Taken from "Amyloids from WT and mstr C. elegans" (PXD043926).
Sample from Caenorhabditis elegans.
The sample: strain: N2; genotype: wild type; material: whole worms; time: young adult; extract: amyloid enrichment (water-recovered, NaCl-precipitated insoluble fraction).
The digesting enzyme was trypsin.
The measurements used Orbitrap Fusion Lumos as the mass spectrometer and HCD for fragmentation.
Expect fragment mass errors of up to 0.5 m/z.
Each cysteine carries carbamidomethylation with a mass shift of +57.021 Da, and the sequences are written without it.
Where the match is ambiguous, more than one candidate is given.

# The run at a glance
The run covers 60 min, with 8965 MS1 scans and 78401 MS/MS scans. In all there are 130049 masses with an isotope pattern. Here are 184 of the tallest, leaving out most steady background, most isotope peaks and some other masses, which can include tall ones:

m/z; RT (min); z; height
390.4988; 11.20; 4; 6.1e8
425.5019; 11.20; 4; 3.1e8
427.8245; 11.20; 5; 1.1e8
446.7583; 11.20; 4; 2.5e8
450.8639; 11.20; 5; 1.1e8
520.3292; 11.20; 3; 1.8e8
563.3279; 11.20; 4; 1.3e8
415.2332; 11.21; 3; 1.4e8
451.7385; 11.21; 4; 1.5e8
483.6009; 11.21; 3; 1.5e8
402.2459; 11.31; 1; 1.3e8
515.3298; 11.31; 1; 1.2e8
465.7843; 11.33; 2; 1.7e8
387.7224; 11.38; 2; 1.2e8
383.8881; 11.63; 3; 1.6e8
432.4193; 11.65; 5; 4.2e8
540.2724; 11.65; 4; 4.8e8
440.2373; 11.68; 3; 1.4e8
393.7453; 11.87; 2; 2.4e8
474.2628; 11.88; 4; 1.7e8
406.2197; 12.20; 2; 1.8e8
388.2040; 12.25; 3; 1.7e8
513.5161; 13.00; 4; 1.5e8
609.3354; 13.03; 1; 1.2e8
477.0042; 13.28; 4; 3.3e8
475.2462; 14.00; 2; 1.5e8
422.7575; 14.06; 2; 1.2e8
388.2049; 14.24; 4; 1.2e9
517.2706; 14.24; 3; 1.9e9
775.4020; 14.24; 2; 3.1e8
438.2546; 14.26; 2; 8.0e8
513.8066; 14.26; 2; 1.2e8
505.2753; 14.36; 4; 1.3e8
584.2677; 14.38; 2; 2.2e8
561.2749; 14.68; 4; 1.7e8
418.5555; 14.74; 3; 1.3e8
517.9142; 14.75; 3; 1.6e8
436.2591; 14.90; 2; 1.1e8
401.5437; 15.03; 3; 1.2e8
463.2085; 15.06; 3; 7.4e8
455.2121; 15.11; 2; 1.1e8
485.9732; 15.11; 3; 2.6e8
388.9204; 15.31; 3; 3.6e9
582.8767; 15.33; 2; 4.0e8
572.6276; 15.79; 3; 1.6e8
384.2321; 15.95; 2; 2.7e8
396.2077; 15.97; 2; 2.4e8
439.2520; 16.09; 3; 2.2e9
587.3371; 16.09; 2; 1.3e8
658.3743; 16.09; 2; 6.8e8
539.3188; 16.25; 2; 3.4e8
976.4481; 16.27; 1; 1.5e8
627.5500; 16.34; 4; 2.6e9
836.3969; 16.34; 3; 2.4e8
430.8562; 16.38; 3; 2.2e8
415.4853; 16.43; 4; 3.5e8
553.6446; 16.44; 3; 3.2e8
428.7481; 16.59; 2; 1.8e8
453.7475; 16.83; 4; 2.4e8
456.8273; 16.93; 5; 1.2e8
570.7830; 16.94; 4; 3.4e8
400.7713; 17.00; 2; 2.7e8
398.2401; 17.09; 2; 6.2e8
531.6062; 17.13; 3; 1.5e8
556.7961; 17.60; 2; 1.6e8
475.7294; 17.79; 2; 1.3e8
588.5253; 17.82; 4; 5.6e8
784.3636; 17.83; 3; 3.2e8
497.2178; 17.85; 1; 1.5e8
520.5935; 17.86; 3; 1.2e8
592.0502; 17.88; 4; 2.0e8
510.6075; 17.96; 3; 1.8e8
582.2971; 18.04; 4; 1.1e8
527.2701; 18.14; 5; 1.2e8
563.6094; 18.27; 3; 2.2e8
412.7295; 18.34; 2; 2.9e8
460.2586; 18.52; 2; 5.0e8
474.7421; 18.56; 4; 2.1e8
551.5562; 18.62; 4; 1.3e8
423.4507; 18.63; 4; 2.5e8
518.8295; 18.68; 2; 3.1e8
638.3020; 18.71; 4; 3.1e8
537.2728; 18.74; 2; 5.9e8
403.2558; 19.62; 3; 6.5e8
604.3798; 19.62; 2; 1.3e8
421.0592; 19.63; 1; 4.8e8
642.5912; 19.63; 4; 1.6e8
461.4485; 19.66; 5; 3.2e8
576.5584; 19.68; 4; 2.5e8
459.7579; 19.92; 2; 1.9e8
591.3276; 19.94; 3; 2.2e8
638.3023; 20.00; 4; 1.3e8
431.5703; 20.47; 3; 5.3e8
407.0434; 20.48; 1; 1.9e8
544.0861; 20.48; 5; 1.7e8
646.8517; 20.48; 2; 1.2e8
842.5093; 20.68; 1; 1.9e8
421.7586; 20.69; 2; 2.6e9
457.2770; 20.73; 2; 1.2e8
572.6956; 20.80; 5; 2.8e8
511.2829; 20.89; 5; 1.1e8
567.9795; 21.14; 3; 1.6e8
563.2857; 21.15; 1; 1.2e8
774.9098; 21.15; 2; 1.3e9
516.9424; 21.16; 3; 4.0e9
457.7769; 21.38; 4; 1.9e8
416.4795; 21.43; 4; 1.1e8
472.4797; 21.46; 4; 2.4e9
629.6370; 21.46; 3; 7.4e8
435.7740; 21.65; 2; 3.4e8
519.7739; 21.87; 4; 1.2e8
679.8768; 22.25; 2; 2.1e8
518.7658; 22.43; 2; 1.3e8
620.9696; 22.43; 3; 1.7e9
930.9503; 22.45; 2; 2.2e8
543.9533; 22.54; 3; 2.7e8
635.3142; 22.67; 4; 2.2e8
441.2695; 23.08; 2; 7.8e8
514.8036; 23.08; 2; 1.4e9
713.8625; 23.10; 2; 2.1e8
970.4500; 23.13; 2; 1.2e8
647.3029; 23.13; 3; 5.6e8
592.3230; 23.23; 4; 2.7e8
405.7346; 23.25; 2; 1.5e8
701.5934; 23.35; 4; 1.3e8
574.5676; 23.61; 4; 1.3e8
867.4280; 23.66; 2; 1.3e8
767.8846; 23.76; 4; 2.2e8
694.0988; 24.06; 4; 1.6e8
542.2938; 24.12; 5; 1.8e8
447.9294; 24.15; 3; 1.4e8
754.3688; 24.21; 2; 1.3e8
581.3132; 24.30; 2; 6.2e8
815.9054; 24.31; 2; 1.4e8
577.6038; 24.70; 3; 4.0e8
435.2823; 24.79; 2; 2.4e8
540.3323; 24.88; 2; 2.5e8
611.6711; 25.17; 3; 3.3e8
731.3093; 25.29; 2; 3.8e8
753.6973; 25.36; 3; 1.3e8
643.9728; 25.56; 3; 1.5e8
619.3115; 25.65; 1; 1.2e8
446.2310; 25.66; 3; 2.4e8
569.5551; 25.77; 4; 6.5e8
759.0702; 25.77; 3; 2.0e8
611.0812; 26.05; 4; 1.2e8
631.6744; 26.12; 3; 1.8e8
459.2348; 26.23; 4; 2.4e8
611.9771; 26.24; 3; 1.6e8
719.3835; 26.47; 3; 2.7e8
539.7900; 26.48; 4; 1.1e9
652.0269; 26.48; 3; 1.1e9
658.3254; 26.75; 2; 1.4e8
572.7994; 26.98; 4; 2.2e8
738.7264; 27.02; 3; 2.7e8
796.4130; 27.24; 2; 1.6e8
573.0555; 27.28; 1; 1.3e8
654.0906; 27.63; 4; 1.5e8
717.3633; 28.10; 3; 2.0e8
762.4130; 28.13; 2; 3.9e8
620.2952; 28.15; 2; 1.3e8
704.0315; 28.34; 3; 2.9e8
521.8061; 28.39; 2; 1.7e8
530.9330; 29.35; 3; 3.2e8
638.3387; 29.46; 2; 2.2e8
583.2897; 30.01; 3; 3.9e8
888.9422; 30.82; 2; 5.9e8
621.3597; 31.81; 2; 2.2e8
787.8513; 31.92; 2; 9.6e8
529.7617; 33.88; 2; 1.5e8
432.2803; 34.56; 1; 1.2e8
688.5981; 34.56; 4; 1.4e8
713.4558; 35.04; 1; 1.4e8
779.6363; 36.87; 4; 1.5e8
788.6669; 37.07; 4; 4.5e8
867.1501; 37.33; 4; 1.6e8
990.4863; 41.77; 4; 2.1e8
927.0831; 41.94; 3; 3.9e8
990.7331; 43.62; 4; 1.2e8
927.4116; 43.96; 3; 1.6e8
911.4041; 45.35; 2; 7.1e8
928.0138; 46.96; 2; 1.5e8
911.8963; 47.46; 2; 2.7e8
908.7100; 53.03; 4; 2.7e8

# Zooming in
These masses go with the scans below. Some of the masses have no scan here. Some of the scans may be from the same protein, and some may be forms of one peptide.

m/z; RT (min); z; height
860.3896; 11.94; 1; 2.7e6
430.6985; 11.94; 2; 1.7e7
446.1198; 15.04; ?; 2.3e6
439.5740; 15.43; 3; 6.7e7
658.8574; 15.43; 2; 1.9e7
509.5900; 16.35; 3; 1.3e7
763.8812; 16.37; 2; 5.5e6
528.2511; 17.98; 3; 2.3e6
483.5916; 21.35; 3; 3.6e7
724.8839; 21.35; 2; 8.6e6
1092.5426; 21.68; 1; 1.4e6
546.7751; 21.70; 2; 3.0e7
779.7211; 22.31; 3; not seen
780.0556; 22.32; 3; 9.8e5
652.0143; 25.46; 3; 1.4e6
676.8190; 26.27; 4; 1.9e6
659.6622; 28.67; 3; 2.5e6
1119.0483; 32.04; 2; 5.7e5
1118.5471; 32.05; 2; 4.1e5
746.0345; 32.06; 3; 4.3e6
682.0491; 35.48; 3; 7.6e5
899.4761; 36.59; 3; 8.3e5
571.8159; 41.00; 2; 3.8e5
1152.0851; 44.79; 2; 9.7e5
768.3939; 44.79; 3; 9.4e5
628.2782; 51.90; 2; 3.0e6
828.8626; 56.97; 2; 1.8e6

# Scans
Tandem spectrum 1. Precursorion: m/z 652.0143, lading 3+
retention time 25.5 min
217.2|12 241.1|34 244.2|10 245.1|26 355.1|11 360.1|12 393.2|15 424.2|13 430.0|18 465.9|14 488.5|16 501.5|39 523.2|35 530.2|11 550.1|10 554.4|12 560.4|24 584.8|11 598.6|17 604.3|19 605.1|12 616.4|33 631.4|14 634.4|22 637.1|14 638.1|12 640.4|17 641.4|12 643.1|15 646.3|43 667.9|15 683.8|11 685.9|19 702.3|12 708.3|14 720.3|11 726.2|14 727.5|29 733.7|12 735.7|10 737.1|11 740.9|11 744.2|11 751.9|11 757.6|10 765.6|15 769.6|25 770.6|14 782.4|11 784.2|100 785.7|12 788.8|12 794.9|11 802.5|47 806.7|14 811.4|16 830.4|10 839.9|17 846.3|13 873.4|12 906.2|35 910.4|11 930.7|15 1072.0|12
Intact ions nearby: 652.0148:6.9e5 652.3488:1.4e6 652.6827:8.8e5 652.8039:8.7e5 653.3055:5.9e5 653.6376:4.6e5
Call: (ac)-TDEPVKVVNKWDGPTVK (0.99)
What each peak is: 784.2 (y14++), 802.5 (y7), 646.3 (p-H2O+++), 501.5 (y5), 906.2 (y16++), 523.2 (y9++ or y14+++), 241.1 (b2-H2O), 616.4 (y6), 727.5 (b12++), 685.9 (y12++), 811.4 (b7), 465.9 (y8++), 735.7 (y13++)

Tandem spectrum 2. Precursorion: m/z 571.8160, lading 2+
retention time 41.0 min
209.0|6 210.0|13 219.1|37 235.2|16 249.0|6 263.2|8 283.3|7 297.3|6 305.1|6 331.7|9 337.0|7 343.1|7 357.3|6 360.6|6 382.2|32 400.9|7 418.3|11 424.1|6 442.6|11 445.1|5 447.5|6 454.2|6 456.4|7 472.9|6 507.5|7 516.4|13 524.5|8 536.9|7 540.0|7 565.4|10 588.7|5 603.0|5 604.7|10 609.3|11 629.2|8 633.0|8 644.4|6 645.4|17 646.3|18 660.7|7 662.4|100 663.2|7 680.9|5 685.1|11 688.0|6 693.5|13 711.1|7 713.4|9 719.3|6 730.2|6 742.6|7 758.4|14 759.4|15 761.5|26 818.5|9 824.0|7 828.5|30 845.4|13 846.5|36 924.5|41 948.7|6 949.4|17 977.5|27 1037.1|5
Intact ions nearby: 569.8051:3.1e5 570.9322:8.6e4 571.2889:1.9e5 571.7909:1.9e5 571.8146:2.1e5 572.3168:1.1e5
Call: AFYVPFLSAK (0.99)
What each peak is: 662.4 (y6), 924.5 (y8), 219.1 (b2), 382.2 (b3), 761.5 (y7), 645.4 (y6-NH3), 418.3 (y4), 565.4 (y5), 331.7 (y6++), 283.3 (y5++), 663.2 (y6 isotope), 644.4 (y6-H2O), 305.1 (y3)

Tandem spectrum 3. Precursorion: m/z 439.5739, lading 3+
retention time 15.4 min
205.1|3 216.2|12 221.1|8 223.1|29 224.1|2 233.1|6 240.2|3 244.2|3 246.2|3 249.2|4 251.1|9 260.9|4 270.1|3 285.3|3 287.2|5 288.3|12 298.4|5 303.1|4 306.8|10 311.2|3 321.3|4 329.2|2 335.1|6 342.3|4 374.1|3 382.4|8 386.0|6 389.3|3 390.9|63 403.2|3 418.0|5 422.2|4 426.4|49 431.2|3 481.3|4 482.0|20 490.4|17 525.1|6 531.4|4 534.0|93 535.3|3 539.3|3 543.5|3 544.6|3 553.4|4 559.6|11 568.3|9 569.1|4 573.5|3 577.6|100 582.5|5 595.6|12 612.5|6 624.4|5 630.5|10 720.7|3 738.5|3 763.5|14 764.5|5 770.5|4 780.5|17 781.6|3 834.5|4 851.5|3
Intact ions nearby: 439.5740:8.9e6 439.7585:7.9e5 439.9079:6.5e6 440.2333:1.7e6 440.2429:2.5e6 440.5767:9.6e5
Call: YSSQAPAPLRAR (0.99)
What each peak is: 577.6 (y11++), 534.0 (y10++), 390.9 (y7++), 426.4 (y8++), 223.1 (a2), 490.4 (y9++), 780.5 (y7), 763.5 (y7-NH3), 306.8 (y5++), 568.3 (y11-H2O++), 251.1 (b2), 612.5 (y5), 764.5 (y7-NH3 isotope), 342.3 (y6++), 851.5 (y8), 781.6 (y7 isotope), 246.2 (y2)

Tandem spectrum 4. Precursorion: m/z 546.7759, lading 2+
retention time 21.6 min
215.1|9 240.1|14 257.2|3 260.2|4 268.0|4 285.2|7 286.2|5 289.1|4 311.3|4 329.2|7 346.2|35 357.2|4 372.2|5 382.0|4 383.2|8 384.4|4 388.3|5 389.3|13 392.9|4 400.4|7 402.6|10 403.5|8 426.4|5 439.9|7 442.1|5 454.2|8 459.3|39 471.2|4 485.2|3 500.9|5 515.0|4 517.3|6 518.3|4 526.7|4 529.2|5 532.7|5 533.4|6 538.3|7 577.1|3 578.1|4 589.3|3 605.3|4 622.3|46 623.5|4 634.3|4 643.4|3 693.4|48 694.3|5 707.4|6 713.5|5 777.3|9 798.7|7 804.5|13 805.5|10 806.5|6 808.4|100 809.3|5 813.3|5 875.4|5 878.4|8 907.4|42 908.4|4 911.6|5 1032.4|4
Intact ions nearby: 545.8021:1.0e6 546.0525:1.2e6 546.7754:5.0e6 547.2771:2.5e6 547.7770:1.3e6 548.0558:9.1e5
Call: ANVDAYLGGGR (0.99)
What each peak is: 808.4 (y8), 693.4 (y7), 622.3 (y6), 907.4 (y9), 459.3 (y5), 346.2 (y4), 804.5 (b8), 215.1 (y2-NH3), 383.2 (b4-NH3), 329.2 (y4-NH3), 285.2 (b3), 372.2 (a4), 809.3 (y8 isotope), 694.3 (y7 isotope), 605.3 (y6-NH3), 634.3 (b6), 471.2 (b5), 289.1 (y3), 908.4 (y9 isotope), 257.2 (a3)

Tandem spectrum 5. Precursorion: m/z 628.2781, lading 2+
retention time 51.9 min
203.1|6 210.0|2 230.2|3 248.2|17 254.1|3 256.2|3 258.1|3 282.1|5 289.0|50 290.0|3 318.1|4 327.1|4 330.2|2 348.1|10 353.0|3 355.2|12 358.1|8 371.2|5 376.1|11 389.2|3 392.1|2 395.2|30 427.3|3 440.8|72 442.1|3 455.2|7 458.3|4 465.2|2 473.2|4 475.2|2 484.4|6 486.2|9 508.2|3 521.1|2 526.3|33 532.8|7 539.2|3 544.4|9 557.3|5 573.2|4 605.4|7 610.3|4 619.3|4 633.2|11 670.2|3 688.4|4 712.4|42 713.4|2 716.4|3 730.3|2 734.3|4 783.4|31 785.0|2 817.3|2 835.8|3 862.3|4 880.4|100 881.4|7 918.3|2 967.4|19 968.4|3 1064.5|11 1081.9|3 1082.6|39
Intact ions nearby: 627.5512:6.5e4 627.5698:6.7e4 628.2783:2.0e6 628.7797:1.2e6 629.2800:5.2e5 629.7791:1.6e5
Call: (ac)-MDSPAWMFTK (0.99)
What each peak is: 880.4 (y7), 440.8 (y7++), 289.0 (b2), 712.4 (y5), 1082.6 (y9), 526.3 (y4), 783.4 (y6), 395.2 (y3), 967.4 (y8), 248.2 (y2), 1064.5 (y9-H2O), 376.1 (b3), 348.1 (a3), 544.4 (b5), 358.1 (b3-H2O), 455.2 (b4-H2O), 881.4 (y7 isotope), 484.4 (y8++), 473.2 (b4), 619.3 (p-H2O++), 862.3 (y7-H2O), 230.2 (y2-H2O), 508.2 (y4-H2O), 968.4 (y8 isotope), 730.3 (b6), 713.4 (y5 isotope)

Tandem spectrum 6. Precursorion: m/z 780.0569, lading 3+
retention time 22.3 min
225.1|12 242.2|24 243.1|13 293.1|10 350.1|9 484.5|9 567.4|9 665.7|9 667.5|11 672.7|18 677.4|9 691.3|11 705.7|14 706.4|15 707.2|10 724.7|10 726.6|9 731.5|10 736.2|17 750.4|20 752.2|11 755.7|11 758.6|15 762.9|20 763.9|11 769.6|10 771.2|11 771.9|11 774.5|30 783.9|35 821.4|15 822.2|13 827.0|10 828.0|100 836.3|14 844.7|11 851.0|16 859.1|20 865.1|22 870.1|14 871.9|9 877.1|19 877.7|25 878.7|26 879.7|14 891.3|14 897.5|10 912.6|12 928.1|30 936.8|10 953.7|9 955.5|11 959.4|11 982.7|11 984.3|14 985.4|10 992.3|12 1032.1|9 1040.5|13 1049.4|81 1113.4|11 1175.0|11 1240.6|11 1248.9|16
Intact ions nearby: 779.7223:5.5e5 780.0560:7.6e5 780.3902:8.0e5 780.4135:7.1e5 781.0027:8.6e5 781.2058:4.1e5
Call: LQNQTVGADGKLQ(deam)YSGIADCAK (0.55); LQNQTVGADGKLQYSGIADCAK as its M+1 isotope (0.30); none of these (0.15)
What each peak is (first sequence): 828.0 (y16++), 1049.4 (y20++), 928.1 (y18++), 877.7 (y17++), 242.2 (b2), 706.4 (y13++), 821.4 (y8), 984.3 (y9 or b10), 992.3 (y19++), 225.1 (b2-NH3), 1113.4 (y10)

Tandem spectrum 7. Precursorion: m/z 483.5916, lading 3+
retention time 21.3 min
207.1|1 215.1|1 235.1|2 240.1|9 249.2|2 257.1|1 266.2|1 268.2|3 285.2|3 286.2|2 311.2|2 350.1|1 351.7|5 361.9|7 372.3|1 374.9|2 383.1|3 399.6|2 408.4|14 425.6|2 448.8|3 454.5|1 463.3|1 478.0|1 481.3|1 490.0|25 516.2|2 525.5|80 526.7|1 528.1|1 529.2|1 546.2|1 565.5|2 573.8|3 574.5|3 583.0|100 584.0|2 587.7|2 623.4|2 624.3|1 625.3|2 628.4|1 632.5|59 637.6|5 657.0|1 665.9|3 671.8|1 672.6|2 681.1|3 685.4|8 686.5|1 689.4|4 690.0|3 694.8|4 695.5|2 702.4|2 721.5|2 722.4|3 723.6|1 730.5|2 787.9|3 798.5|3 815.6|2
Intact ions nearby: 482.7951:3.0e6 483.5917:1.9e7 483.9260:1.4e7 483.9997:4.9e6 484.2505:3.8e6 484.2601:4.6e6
Call: ANVDAYLGGGRLSR (0.99)
What each peak is: 583.0 (y11++), 525.5 (y10++), 632.5 (y12++), 490.0 (y9++), 408.4 (y8++), 685.4 (y7-NH3), 351.7 (y7++), 689.4 (y13++), 798.5 (y8-NH3), 268.2 (b3-NH3), 285.2 (b3), 686.5 (y7-NH3 isotope)

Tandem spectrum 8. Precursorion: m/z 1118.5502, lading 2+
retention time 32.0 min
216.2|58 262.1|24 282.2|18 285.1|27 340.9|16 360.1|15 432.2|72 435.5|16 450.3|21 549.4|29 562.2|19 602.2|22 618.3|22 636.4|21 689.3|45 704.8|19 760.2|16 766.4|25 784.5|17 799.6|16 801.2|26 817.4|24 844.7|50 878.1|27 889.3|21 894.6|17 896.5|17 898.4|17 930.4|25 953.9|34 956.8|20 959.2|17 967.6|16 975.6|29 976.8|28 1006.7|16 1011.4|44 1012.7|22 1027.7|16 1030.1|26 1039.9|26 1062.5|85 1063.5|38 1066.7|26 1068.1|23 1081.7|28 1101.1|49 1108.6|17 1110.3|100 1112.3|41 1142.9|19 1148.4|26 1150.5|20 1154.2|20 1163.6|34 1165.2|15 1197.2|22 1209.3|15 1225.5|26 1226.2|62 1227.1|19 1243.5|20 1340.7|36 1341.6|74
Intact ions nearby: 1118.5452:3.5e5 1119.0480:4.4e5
Call: NTSFVSFLDYSSAKQGELSR (0.99)
What each peak is: 1062.5 (y10), 432.2 (b4-H2O), 216.2 (b2), 844.7 (y15++), 689.3 (y6), 1011.4 (b9), 1063.5 (y10 isotope), 1340.7 (y12), 975.6 (y9), 285.1 (b3-H2O), 1225.5 (y11), 262.1 (y2), 817.4 (y7), 618.3 (b6-H2O), 636.4 (b6), 1243.5 (b11-H2O), 896.5 (b8), 967.6 (y17++)

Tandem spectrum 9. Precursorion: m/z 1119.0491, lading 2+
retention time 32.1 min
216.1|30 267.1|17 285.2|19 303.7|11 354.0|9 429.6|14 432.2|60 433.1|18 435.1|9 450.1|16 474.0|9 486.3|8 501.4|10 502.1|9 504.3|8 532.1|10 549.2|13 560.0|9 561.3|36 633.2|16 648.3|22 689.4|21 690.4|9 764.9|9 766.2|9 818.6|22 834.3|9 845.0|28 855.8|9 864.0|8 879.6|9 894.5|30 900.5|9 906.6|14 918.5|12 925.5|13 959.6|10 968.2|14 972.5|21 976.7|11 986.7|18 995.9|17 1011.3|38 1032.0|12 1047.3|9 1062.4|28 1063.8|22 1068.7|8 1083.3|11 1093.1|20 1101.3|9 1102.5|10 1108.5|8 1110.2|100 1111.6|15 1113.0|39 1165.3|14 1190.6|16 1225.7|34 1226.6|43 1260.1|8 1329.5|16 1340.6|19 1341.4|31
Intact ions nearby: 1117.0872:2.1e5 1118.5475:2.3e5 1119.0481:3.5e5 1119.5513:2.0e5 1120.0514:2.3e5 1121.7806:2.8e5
Relative to scan 8, the neutral mass is about 1.00 Da heavier. The peaks in common include that scan's b2, b9 and y15++.
Call: NTSFVSFLDYSSAKQ(deam)GELSR (0.65); NTSFVSFLDYSSAKQGELSR as its M+1 isotope (0.25)
What each peak is (first sequence): 1110.2 (p-H2O++), 432.2 (b4-H2O), 1226.6 (y11), 1011.3 (b9), 561.3 (y5), 1341.4 (y12), 894.5 (y16++), 216.1 (b2), 845.0 (y15++), 818.6 (y7), 285.2 (b3-H2O), 450.1 (b4), 968.2 (y17++), 549.2 (b5), 976.7 (y9), 532.1 (b5-NH3 or y10++), 504.3 (y4), 486.3 (y4-H2O)

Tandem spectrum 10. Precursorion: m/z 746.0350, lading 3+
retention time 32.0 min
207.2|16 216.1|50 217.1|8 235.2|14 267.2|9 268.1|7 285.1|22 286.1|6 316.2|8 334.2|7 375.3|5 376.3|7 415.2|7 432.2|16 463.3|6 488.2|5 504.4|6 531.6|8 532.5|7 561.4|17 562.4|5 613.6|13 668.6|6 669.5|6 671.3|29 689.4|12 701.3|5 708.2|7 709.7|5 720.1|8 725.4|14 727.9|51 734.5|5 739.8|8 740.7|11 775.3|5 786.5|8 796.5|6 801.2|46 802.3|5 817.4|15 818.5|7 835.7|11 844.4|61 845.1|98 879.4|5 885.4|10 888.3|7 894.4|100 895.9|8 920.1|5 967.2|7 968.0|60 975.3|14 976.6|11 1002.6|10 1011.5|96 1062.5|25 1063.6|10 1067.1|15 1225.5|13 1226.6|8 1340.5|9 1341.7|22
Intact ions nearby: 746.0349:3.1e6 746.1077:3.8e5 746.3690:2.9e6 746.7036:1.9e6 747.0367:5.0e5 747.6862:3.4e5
Same neutral mass as scan 8, at another charge and at about the same time. Shared peaks include scan 8's b9, y6, y7, y9, y10, y11, y12 and y15++.
Call: NTSFVSFLDYSSAKQGELSR (0.99)
What each peak is: 894.4 (y16++), 1011.5 (b9), 844.4 (y15++), 216.1 (b2), 801.2 (y14++), 671.3 (y6-H2O or y12++), 1062.5 (y10), 285.1 (b3-H2O), 561.4 (y5), 432.2 (b4-H2O), 817.4 (y7), 975.3 (y9), 1225.5 (y11), 613.6 (y11++), 689.4 (y6), 1063.6 (y10 isotope), 1340.5 (y12), 1226.6 (y11 isotope), 818.5 (y7 isotope), 888.3 (y8), 708.2 (y19+++), 504.4 (y4), 879.4 (b8-NH3), 375.3 (y3), 488.2 (y9++), 701.3 (b13-H2O++), 562.4 (y5 isotope)

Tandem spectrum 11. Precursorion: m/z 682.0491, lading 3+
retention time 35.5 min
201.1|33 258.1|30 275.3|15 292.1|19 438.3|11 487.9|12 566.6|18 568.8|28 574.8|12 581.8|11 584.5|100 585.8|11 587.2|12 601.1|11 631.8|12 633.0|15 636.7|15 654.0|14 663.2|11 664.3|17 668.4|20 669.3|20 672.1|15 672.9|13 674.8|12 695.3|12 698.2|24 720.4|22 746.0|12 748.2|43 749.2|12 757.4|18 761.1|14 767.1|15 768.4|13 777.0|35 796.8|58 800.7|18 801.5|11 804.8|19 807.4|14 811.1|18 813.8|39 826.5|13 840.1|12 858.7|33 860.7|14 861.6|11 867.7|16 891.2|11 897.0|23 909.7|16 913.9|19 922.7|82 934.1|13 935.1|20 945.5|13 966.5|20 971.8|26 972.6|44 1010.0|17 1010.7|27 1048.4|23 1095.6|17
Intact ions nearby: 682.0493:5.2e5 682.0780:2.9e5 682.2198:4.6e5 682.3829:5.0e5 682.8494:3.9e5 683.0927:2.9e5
Call: SIGAYIDNDGEIIVPLVKK (0.99)
What each peak is: 584.5 (y5), 922.7 (y17++), 796.8 (y7), 777.0 (y14++), 201.1 (b2), 858.7 (y15++), 258.1 (b3), 720.4 (b7 or y13++), 1095.6 (y10), 909.7 (y8), 275.3 (y2), 663.2 (y12++)

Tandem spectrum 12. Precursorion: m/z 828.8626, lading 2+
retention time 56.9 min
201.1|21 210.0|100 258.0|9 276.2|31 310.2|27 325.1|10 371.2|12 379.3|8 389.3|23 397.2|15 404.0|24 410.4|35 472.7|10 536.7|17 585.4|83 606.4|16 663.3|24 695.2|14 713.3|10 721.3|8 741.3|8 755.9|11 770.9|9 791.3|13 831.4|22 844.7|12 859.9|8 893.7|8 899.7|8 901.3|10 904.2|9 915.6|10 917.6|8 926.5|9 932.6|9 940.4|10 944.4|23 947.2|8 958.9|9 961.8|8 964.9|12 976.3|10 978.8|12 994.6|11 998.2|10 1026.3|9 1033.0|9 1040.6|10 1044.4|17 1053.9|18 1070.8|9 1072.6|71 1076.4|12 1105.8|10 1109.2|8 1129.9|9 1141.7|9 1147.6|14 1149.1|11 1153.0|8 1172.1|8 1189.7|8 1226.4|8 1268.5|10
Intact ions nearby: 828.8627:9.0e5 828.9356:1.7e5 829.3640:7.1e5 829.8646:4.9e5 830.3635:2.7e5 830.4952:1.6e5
Call: no confident match

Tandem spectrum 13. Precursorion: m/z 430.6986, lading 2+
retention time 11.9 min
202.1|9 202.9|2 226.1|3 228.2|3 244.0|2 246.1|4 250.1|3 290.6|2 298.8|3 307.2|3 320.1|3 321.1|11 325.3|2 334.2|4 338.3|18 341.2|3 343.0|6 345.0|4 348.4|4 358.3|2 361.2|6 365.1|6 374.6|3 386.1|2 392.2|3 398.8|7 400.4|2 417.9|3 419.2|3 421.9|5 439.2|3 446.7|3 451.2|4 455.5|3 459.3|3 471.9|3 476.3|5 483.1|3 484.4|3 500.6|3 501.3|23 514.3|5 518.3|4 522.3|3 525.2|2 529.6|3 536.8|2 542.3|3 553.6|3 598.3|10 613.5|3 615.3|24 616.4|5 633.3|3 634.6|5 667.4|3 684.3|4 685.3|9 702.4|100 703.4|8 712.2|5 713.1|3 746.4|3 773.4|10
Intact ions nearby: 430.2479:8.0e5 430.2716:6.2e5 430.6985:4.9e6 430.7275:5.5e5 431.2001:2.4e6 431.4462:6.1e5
Call: SASNYYR (0.99)
What each peak is: 702.4 (y5), 615.3 (y4), 501.3 (y3), 338.3 (y2), 598.3 (y4-NH3), 773.4 (y6), 685.3 (y5-NH3), 703.4 (y5 isotope), 616.4 (y4 isotope), 246.1 (b3), 228.2 (b3-H2O)

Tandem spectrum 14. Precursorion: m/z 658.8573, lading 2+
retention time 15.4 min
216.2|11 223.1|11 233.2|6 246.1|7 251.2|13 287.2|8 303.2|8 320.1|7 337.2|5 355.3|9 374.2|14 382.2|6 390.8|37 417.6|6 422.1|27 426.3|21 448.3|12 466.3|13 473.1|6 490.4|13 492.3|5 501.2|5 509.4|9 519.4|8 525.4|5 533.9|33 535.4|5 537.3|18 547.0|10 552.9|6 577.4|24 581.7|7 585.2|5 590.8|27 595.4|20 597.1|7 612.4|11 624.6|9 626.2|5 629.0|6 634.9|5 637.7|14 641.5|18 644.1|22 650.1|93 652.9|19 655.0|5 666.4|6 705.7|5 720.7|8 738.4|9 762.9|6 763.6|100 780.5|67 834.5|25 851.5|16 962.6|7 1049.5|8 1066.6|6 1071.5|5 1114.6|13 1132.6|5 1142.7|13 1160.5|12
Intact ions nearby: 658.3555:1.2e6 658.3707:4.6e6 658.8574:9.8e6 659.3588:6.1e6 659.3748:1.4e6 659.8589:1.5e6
The same neutral mass as scan 3, at another charge and at about the same time. The peaks in common include scan 3's y5, y7, y7++, y8, y8++, y9++, y10++ and y11++.
Call: YSSQAPAPLRAR (0.99)
What each peak is: 650.1 (p-H2O++), 780.5 (y7), 390.8 (y7++), 533.9 (y10++), 834.5 (y8-NH3), 577.4 (y11++), 426.3 (y8++), 595.4 (y5-NH3), 537.3 (b5), 851.5 (y8), 466.3 (b4), 251.2 (b2), 1142.7 (b11), 490.4 (y9++), 448.3 (b4-H2O), 223.1 (a2), 612.4 (y5), 509.4 (a5), 519.4 (b5-H2O), 320.1 (b3-H2O), 246.1 (y2), 962.6 (y9-NH3), 666.4 (y6-NH3), 233.2 (b2-H2O), 1066.6 (y10), 1071.5 (b10)

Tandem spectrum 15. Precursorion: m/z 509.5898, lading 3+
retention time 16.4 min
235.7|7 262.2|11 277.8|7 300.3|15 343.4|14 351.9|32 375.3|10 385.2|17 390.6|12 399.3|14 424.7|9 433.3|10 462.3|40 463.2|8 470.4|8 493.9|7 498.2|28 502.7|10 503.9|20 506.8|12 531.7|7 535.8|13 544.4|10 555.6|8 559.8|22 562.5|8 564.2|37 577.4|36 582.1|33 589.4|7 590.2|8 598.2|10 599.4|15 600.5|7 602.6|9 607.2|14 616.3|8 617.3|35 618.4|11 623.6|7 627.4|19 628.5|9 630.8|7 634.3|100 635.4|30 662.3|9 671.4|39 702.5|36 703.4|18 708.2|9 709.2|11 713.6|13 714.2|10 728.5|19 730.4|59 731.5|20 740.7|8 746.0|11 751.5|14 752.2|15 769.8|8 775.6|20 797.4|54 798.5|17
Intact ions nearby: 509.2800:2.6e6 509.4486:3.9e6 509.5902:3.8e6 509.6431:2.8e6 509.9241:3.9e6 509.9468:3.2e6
Call: ANSRTSIYGDSLSR (0.99)
What each peak is: 634.3 (y6), 730.4 (b7), 797.4 (y7), 462.3 (y4), 671.4 (y12++), 577.4 (y5), 617.3 (b6), 635.4 (y6 isotope), 503.9 (p-H2O+++), 731.5 (b7 isotope), 728.5 (y13++), 798.5 (y7 isotope), 399.3 (y7++), 618.4 (b6 isotope), 262.2 (y2), 375.3 (y3), 463.2 (y4 isotope), 616.3 (y6-H2O), 589.4 (a6)

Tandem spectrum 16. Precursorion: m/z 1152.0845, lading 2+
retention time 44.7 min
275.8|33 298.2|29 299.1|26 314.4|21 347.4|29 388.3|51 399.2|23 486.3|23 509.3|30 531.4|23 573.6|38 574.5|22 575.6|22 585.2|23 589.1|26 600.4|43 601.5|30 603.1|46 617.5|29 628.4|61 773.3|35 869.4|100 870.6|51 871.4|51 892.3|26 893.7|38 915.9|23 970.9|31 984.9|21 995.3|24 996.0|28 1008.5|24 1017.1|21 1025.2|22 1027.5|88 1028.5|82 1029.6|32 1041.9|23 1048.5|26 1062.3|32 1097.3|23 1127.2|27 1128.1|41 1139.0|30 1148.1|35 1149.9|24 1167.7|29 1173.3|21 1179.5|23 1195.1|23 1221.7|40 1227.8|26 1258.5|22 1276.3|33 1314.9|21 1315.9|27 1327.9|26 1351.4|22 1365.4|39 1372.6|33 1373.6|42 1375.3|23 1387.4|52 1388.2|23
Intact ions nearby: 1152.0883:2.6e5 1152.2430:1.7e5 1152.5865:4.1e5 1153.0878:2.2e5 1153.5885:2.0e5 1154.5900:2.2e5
Call: ALLAGFAGACGGMVGTPGDLVNVR (0.90)
What each peak is: 869.4 (y8), 1027.5 (y10), 870.6 (y8 isotope), 388.3 (y3), 600.4 (y5), 298.2 (b3), 1258.5 (b14-H2O), 1314.9 (y13)

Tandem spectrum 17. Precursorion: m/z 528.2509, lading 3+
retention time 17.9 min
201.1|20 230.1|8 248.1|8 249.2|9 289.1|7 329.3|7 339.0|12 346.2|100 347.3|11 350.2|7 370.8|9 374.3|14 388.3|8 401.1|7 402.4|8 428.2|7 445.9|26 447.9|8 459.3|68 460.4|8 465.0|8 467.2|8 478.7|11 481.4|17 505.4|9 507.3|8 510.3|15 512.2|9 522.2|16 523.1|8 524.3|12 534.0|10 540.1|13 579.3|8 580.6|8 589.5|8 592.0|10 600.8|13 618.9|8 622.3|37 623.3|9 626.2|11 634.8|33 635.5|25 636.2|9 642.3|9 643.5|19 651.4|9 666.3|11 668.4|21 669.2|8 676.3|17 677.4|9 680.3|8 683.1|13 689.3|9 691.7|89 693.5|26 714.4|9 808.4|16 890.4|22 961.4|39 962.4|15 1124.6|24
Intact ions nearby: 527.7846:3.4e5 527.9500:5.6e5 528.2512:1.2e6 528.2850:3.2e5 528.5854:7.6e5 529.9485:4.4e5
Relative to scan 4, the neutral mass is about 490.19 Da heavier. The peaks in common include scan 4's y3, y4, y5, y6, y7 and y8. Shifted by that mass: that scan's b5 to 961.4 (b9 here), b6 to 1124.6 (b10 here).
Call: SCSRANVDAYLGGGR (0.99)
What each peak is: 346.2 (y4), 459.3 (y5), 961.4 (b9), 622.3 (y6), 693.5 (y7), 1124.6 (b10), 890.4 (b8), 668.4 (y13++), 676.3 (b6 or b13++), 481.4 (b9++), 808.4 (y8), 962.4 (b9 isotope), 339.0 (b6++ or y7-NH3++), 623.3 (y6 isotope), 460.4 (y5 isotope), 388.3 (b7++), 230.1 (b2-H2O or y5++), 248.1 (b2), 289.1 (y3), 329.3 (y4-NH3)

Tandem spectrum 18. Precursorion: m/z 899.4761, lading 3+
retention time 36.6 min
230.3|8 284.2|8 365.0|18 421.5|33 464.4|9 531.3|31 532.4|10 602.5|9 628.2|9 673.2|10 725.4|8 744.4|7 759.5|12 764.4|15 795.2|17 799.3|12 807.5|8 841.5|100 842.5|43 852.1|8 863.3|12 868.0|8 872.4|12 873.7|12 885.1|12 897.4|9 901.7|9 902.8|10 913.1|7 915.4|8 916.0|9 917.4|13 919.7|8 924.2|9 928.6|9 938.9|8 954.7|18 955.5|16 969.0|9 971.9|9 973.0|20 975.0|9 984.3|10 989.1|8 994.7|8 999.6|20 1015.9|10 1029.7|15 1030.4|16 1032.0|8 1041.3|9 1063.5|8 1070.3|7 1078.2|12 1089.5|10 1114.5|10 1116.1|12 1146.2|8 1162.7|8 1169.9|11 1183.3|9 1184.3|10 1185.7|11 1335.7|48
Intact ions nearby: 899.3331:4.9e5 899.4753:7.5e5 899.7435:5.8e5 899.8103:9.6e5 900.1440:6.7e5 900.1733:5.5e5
Call: IEKAWDEEIASIQTQLPAAAPTVSK (0.99)
What each peak is: 841.5 (y9), 842.5 (y9 isotope), 421.5 (y9++), 531.3 (y5), 954.7 (y10), 872.4 (b7), 1185.7 (b10), 1114.5 (b9), 532.4 (y5 isotope), 602.5 (y6), 928.6 (b16++), 919.7 (b16-H2O++), 725.4 (b6-H2O), 744.4 (y8), 913.1 (y18++)

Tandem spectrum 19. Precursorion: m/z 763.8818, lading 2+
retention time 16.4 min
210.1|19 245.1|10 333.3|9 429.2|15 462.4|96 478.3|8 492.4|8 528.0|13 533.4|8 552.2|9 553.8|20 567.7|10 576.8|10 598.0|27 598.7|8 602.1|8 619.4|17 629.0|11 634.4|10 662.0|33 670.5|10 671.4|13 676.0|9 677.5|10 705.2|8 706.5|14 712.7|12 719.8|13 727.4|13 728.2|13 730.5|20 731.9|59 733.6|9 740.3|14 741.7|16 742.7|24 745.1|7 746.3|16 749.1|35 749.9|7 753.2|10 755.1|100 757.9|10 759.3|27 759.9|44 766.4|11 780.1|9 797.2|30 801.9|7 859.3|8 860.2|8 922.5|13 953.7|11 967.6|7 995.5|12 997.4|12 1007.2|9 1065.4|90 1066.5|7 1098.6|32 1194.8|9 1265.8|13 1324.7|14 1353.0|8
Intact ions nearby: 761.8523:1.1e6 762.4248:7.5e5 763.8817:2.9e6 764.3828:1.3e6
Same neutral mass as scan 15, at another charge and at about the same time. The peaks in common include that scan's b7, y4, y6, y7 and y12++.
Call: ANSRTSIYGDSLSR (0.99)
What each peak is: 755.1 (p-H2O++), 462.4 (y4), 1065.4 (b10), 1098.6 (y10), 797.2 (y7), 730.5 (b7), 429.2 (b4), 1324.7 (y12-NH3 or a13), 1265.8 (b12), 671.4 (y12++), 997.4 (y9), 634.4 (y6), 245.1 (a3 or y2-NH3), 533.4 (b10++), 1066.5 (b10 isotope)

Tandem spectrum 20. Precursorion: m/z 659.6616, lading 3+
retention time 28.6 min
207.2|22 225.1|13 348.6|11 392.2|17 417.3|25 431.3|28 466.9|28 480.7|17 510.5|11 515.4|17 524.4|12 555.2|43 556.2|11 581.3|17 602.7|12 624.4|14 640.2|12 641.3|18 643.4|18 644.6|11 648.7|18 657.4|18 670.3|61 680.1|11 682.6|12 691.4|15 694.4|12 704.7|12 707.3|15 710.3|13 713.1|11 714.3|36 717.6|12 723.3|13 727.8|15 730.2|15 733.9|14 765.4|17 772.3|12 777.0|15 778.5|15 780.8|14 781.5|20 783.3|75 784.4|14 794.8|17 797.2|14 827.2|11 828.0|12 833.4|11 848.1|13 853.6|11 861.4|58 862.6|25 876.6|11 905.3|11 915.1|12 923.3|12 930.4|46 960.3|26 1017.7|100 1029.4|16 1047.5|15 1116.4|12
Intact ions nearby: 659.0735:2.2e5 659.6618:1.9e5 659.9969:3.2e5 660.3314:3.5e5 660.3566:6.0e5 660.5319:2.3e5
Call: APSRNTSFVSFLDYSSAK (0.99)
What each peak is: 783.3 (y7), 670.3 (y6), 861.4 (b8 or y15++), 930.4 (y8), 555.2 (y5), 714.3 (b7), 431.3 (b8++), 515.4 (b10-H2O++), 480.7 (b9++), 392.2 (y4), 765.4 (y7-H2O), 1029.4 (b10-H2O), 1047.5 (b10), 784.4 (y7 isotope), 524.4 (b10++), 828.0 (b15-H2O++), 833.4 (a8), 556.2 (y5 isotope)

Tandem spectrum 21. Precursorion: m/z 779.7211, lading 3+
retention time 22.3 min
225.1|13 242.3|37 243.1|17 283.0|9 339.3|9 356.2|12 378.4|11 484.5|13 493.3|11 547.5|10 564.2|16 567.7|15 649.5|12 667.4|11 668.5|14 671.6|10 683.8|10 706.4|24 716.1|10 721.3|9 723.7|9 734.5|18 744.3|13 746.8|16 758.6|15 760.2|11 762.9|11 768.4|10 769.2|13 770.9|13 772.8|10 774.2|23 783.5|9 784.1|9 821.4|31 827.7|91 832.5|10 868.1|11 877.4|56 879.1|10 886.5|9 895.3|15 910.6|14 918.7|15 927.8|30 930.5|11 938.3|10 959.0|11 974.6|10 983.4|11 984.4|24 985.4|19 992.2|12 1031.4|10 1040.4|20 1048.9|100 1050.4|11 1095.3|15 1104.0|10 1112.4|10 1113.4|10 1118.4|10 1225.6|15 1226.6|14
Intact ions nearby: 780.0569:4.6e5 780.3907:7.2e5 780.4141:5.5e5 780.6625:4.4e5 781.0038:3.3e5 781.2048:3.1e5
Call: LQNQTVGADGKLQYSGIADCAK (0.99)
What each peak is: 1048.9 (y20++), 827.7 (y16++), 877.4 (y17++), 242.3 (b2), 821.4 (y8), 927.8 (y18++), 984.4 (y9), 985.4 (y9 isotope), 564.2 (y5), 1225.6 (y11 or b12), 668.5 (b13-H2O++ or y12-H2O++), 225.1 (b2-NH3), 356.2 (b3), 493.3 (y4), 667.4 (b6-NH3)

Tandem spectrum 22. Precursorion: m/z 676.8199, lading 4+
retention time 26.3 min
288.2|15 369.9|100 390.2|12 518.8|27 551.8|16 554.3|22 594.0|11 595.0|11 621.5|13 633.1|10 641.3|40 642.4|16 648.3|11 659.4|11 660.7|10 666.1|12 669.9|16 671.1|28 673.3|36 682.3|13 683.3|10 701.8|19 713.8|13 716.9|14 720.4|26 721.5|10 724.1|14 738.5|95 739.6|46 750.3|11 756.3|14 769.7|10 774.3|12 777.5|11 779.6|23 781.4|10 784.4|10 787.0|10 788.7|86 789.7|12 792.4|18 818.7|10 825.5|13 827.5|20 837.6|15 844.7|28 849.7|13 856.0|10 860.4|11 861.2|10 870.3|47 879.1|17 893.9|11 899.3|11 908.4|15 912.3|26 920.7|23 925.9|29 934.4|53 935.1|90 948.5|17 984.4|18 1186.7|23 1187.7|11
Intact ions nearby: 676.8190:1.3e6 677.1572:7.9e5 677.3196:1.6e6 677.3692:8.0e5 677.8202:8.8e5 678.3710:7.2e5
Call: VDSYVRDIHTPYEYEVPSTYDR (0.99)
What each peak is: 369.9 (y6++), 738.5 (y6), 788.7 (b13++), 934.4 (b15++), 870.3 (b14++), 739.6 (y6 isotope), 641.3 (y5), 720.4 (b6), 779.6 (b13-H2O++), 1186.7 (b10), 554.3 (y4), 948.5 (b8), 879.1 (y14++), 837.6 (y7), 724.1 (b12++), 1187.7 (b10 isotope), 594.0 (b10++), 721.5 (b6 isotope)

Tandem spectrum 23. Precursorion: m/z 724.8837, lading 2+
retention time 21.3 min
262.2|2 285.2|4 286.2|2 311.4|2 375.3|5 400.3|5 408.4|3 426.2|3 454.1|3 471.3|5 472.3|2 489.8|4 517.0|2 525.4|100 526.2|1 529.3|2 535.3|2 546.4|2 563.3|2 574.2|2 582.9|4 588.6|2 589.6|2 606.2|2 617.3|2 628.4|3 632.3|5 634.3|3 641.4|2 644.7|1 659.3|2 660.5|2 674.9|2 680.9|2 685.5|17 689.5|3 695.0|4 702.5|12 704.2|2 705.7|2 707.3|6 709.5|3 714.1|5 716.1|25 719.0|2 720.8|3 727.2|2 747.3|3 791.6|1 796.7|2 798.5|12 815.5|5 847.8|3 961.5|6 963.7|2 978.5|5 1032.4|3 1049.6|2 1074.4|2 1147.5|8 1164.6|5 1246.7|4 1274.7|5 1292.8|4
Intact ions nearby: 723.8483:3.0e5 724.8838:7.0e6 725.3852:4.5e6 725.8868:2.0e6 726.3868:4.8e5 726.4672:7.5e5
The same neutral mass as scan 7, in a different charge state and at about the same time. The peaks in common include scan 7's b3, y8++, y9++, y10++, y11++ and y13++.
Call: ANVDAYLGGGRLSR (0.99)
What each peak is: 525.4 (y10++), 716.1 (p-H2O++), 685.5 (y7-NH3), 798.5 (y8-NH3), 702.5 (y7), 1147.5 (y11-NH3), 961.5 (y9-NH3), 471.3 (b5), 815.5 (y8), 1274.7 (b13), 1164.6 (y11), 978.5 (y9), 400.3 (b4), 375.3 (y3), 582.9 (y11++), 285.2 (b3), 489.8 (y9++), 634.3 (b6), 628.4 (y6-NH3), 747.3 (b7), 408.4 (y8++), 689.5 (y13++), 454.1 (b5-NH3), 1049.6 (y10), 262.2 (y2), 472.3 (b5 isotope), 617.3 (b6-NH3)

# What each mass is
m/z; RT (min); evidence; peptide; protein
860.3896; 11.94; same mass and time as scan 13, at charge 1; SASNYYR; Aggrecan core protein (H2KZS2)
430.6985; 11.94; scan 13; SASNYYR; Aggrecan core protein (H2KZS2)
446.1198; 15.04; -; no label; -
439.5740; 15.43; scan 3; YSSQAPAPLRAR; Aggrecan core protein (H2KZS2)
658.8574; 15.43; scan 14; YSSQAPAPLRAR; Aggrecan core protein (H2KZS2)
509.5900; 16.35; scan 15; ANSRTSIYGDSLSR; Aggrecan core protein (H2KZS2)
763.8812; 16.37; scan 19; ANSRTSIYGDSLSR; Aggrecan core protein (H2KZS2)
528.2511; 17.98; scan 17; SCSRANVDAYLGGGR; Aggrecan core protein (H2KZS2)
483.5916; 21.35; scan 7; ANVDAYLGGGRLSR; Aggrecan core protein (H2KZS2)
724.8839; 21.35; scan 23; ANVDAYLGGGRLSR; Aggrecan core protein (H2KZS2)
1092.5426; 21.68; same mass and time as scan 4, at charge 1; ANVDAYLGGGR; Aggrecan core protein (H2KZS2)
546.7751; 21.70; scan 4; ANVDAYLGGGR; Aggrecan core protein (H2KZS2)
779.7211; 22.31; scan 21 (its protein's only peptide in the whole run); LQNQTVGADGKLQYSGIADCAK; slc-25a18.1 (rests on one peptide)
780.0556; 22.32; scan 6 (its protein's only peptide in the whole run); LQNQTVGADGKLQ(deam)YSGIADCAK (uncertain); slc-25a18.1 (rests on one peptide)
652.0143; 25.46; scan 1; (ac)-TDEPVKVVNKWDGPTVK; spcs-2
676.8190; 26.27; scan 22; VDSYVRDIHTPYEYEVPSTYDR; Aggrecan core protein (H2KZS2)
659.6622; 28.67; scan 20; APSRNTSFVSFLDYSSAK; Aggrecan core protein (H2KZS2)
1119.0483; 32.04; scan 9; NTSFVSFLDYSSAKQ(deam)GELSR (uncertain); Aggrecan core protein (H2KZS2)
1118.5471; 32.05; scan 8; NTSFVSFLDYSSAKQGELSR; Aggrecan core protein (H2KZS2)
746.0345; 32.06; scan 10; NTSFVSFLDYSSAKQGELSR; Aggrecan core protein (H2KZS2)
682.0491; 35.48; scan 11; SIGAYIDNDGEIIVPLVKK; spcs-2
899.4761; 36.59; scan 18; IEKAWDEEIASIQTQLPAAAPTVSK; C16A3.5
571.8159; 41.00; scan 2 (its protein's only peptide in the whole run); AFYVPFLSAK; algn-9 (rests on one peptide)
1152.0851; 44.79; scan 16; ALLAGFAGACGGMVGTPGDLVNVR; slc-25a10
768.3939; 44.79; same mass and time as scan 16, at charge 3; ALLAGFAGACGGMVGTPGDLVNVR; slc-25a10
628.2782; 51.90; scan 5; (ac)-MDSPAWMFTK; C16A3.5
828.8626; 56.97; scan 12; no label; -

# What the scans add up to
- Scans 1 and 11: 2 peptides of Signal peptidase complex subunit 2 (spcs-2, Q9XWW1). These scans cover residues 2-18 and 148-166 of its 180 residues.
- Scans 3, 4, 7, 8, 9, 10, 13, 14, 15, 17, 19, 20, 22 and 23: 9 peptides of Aggrecan core protein (CELE_T23E7.2, H2KZS2). These scans cover residues 713-731 and 744-821 of its 988 residues.
- Scans 5 and 18: 2 peptides of NADH dehydrogenase [ubiquinone] 1 beta subcomplex subunit 9 (C16A3.5, Q18036). These scans cover residues 1-10 and 139-163 of its 163 residues.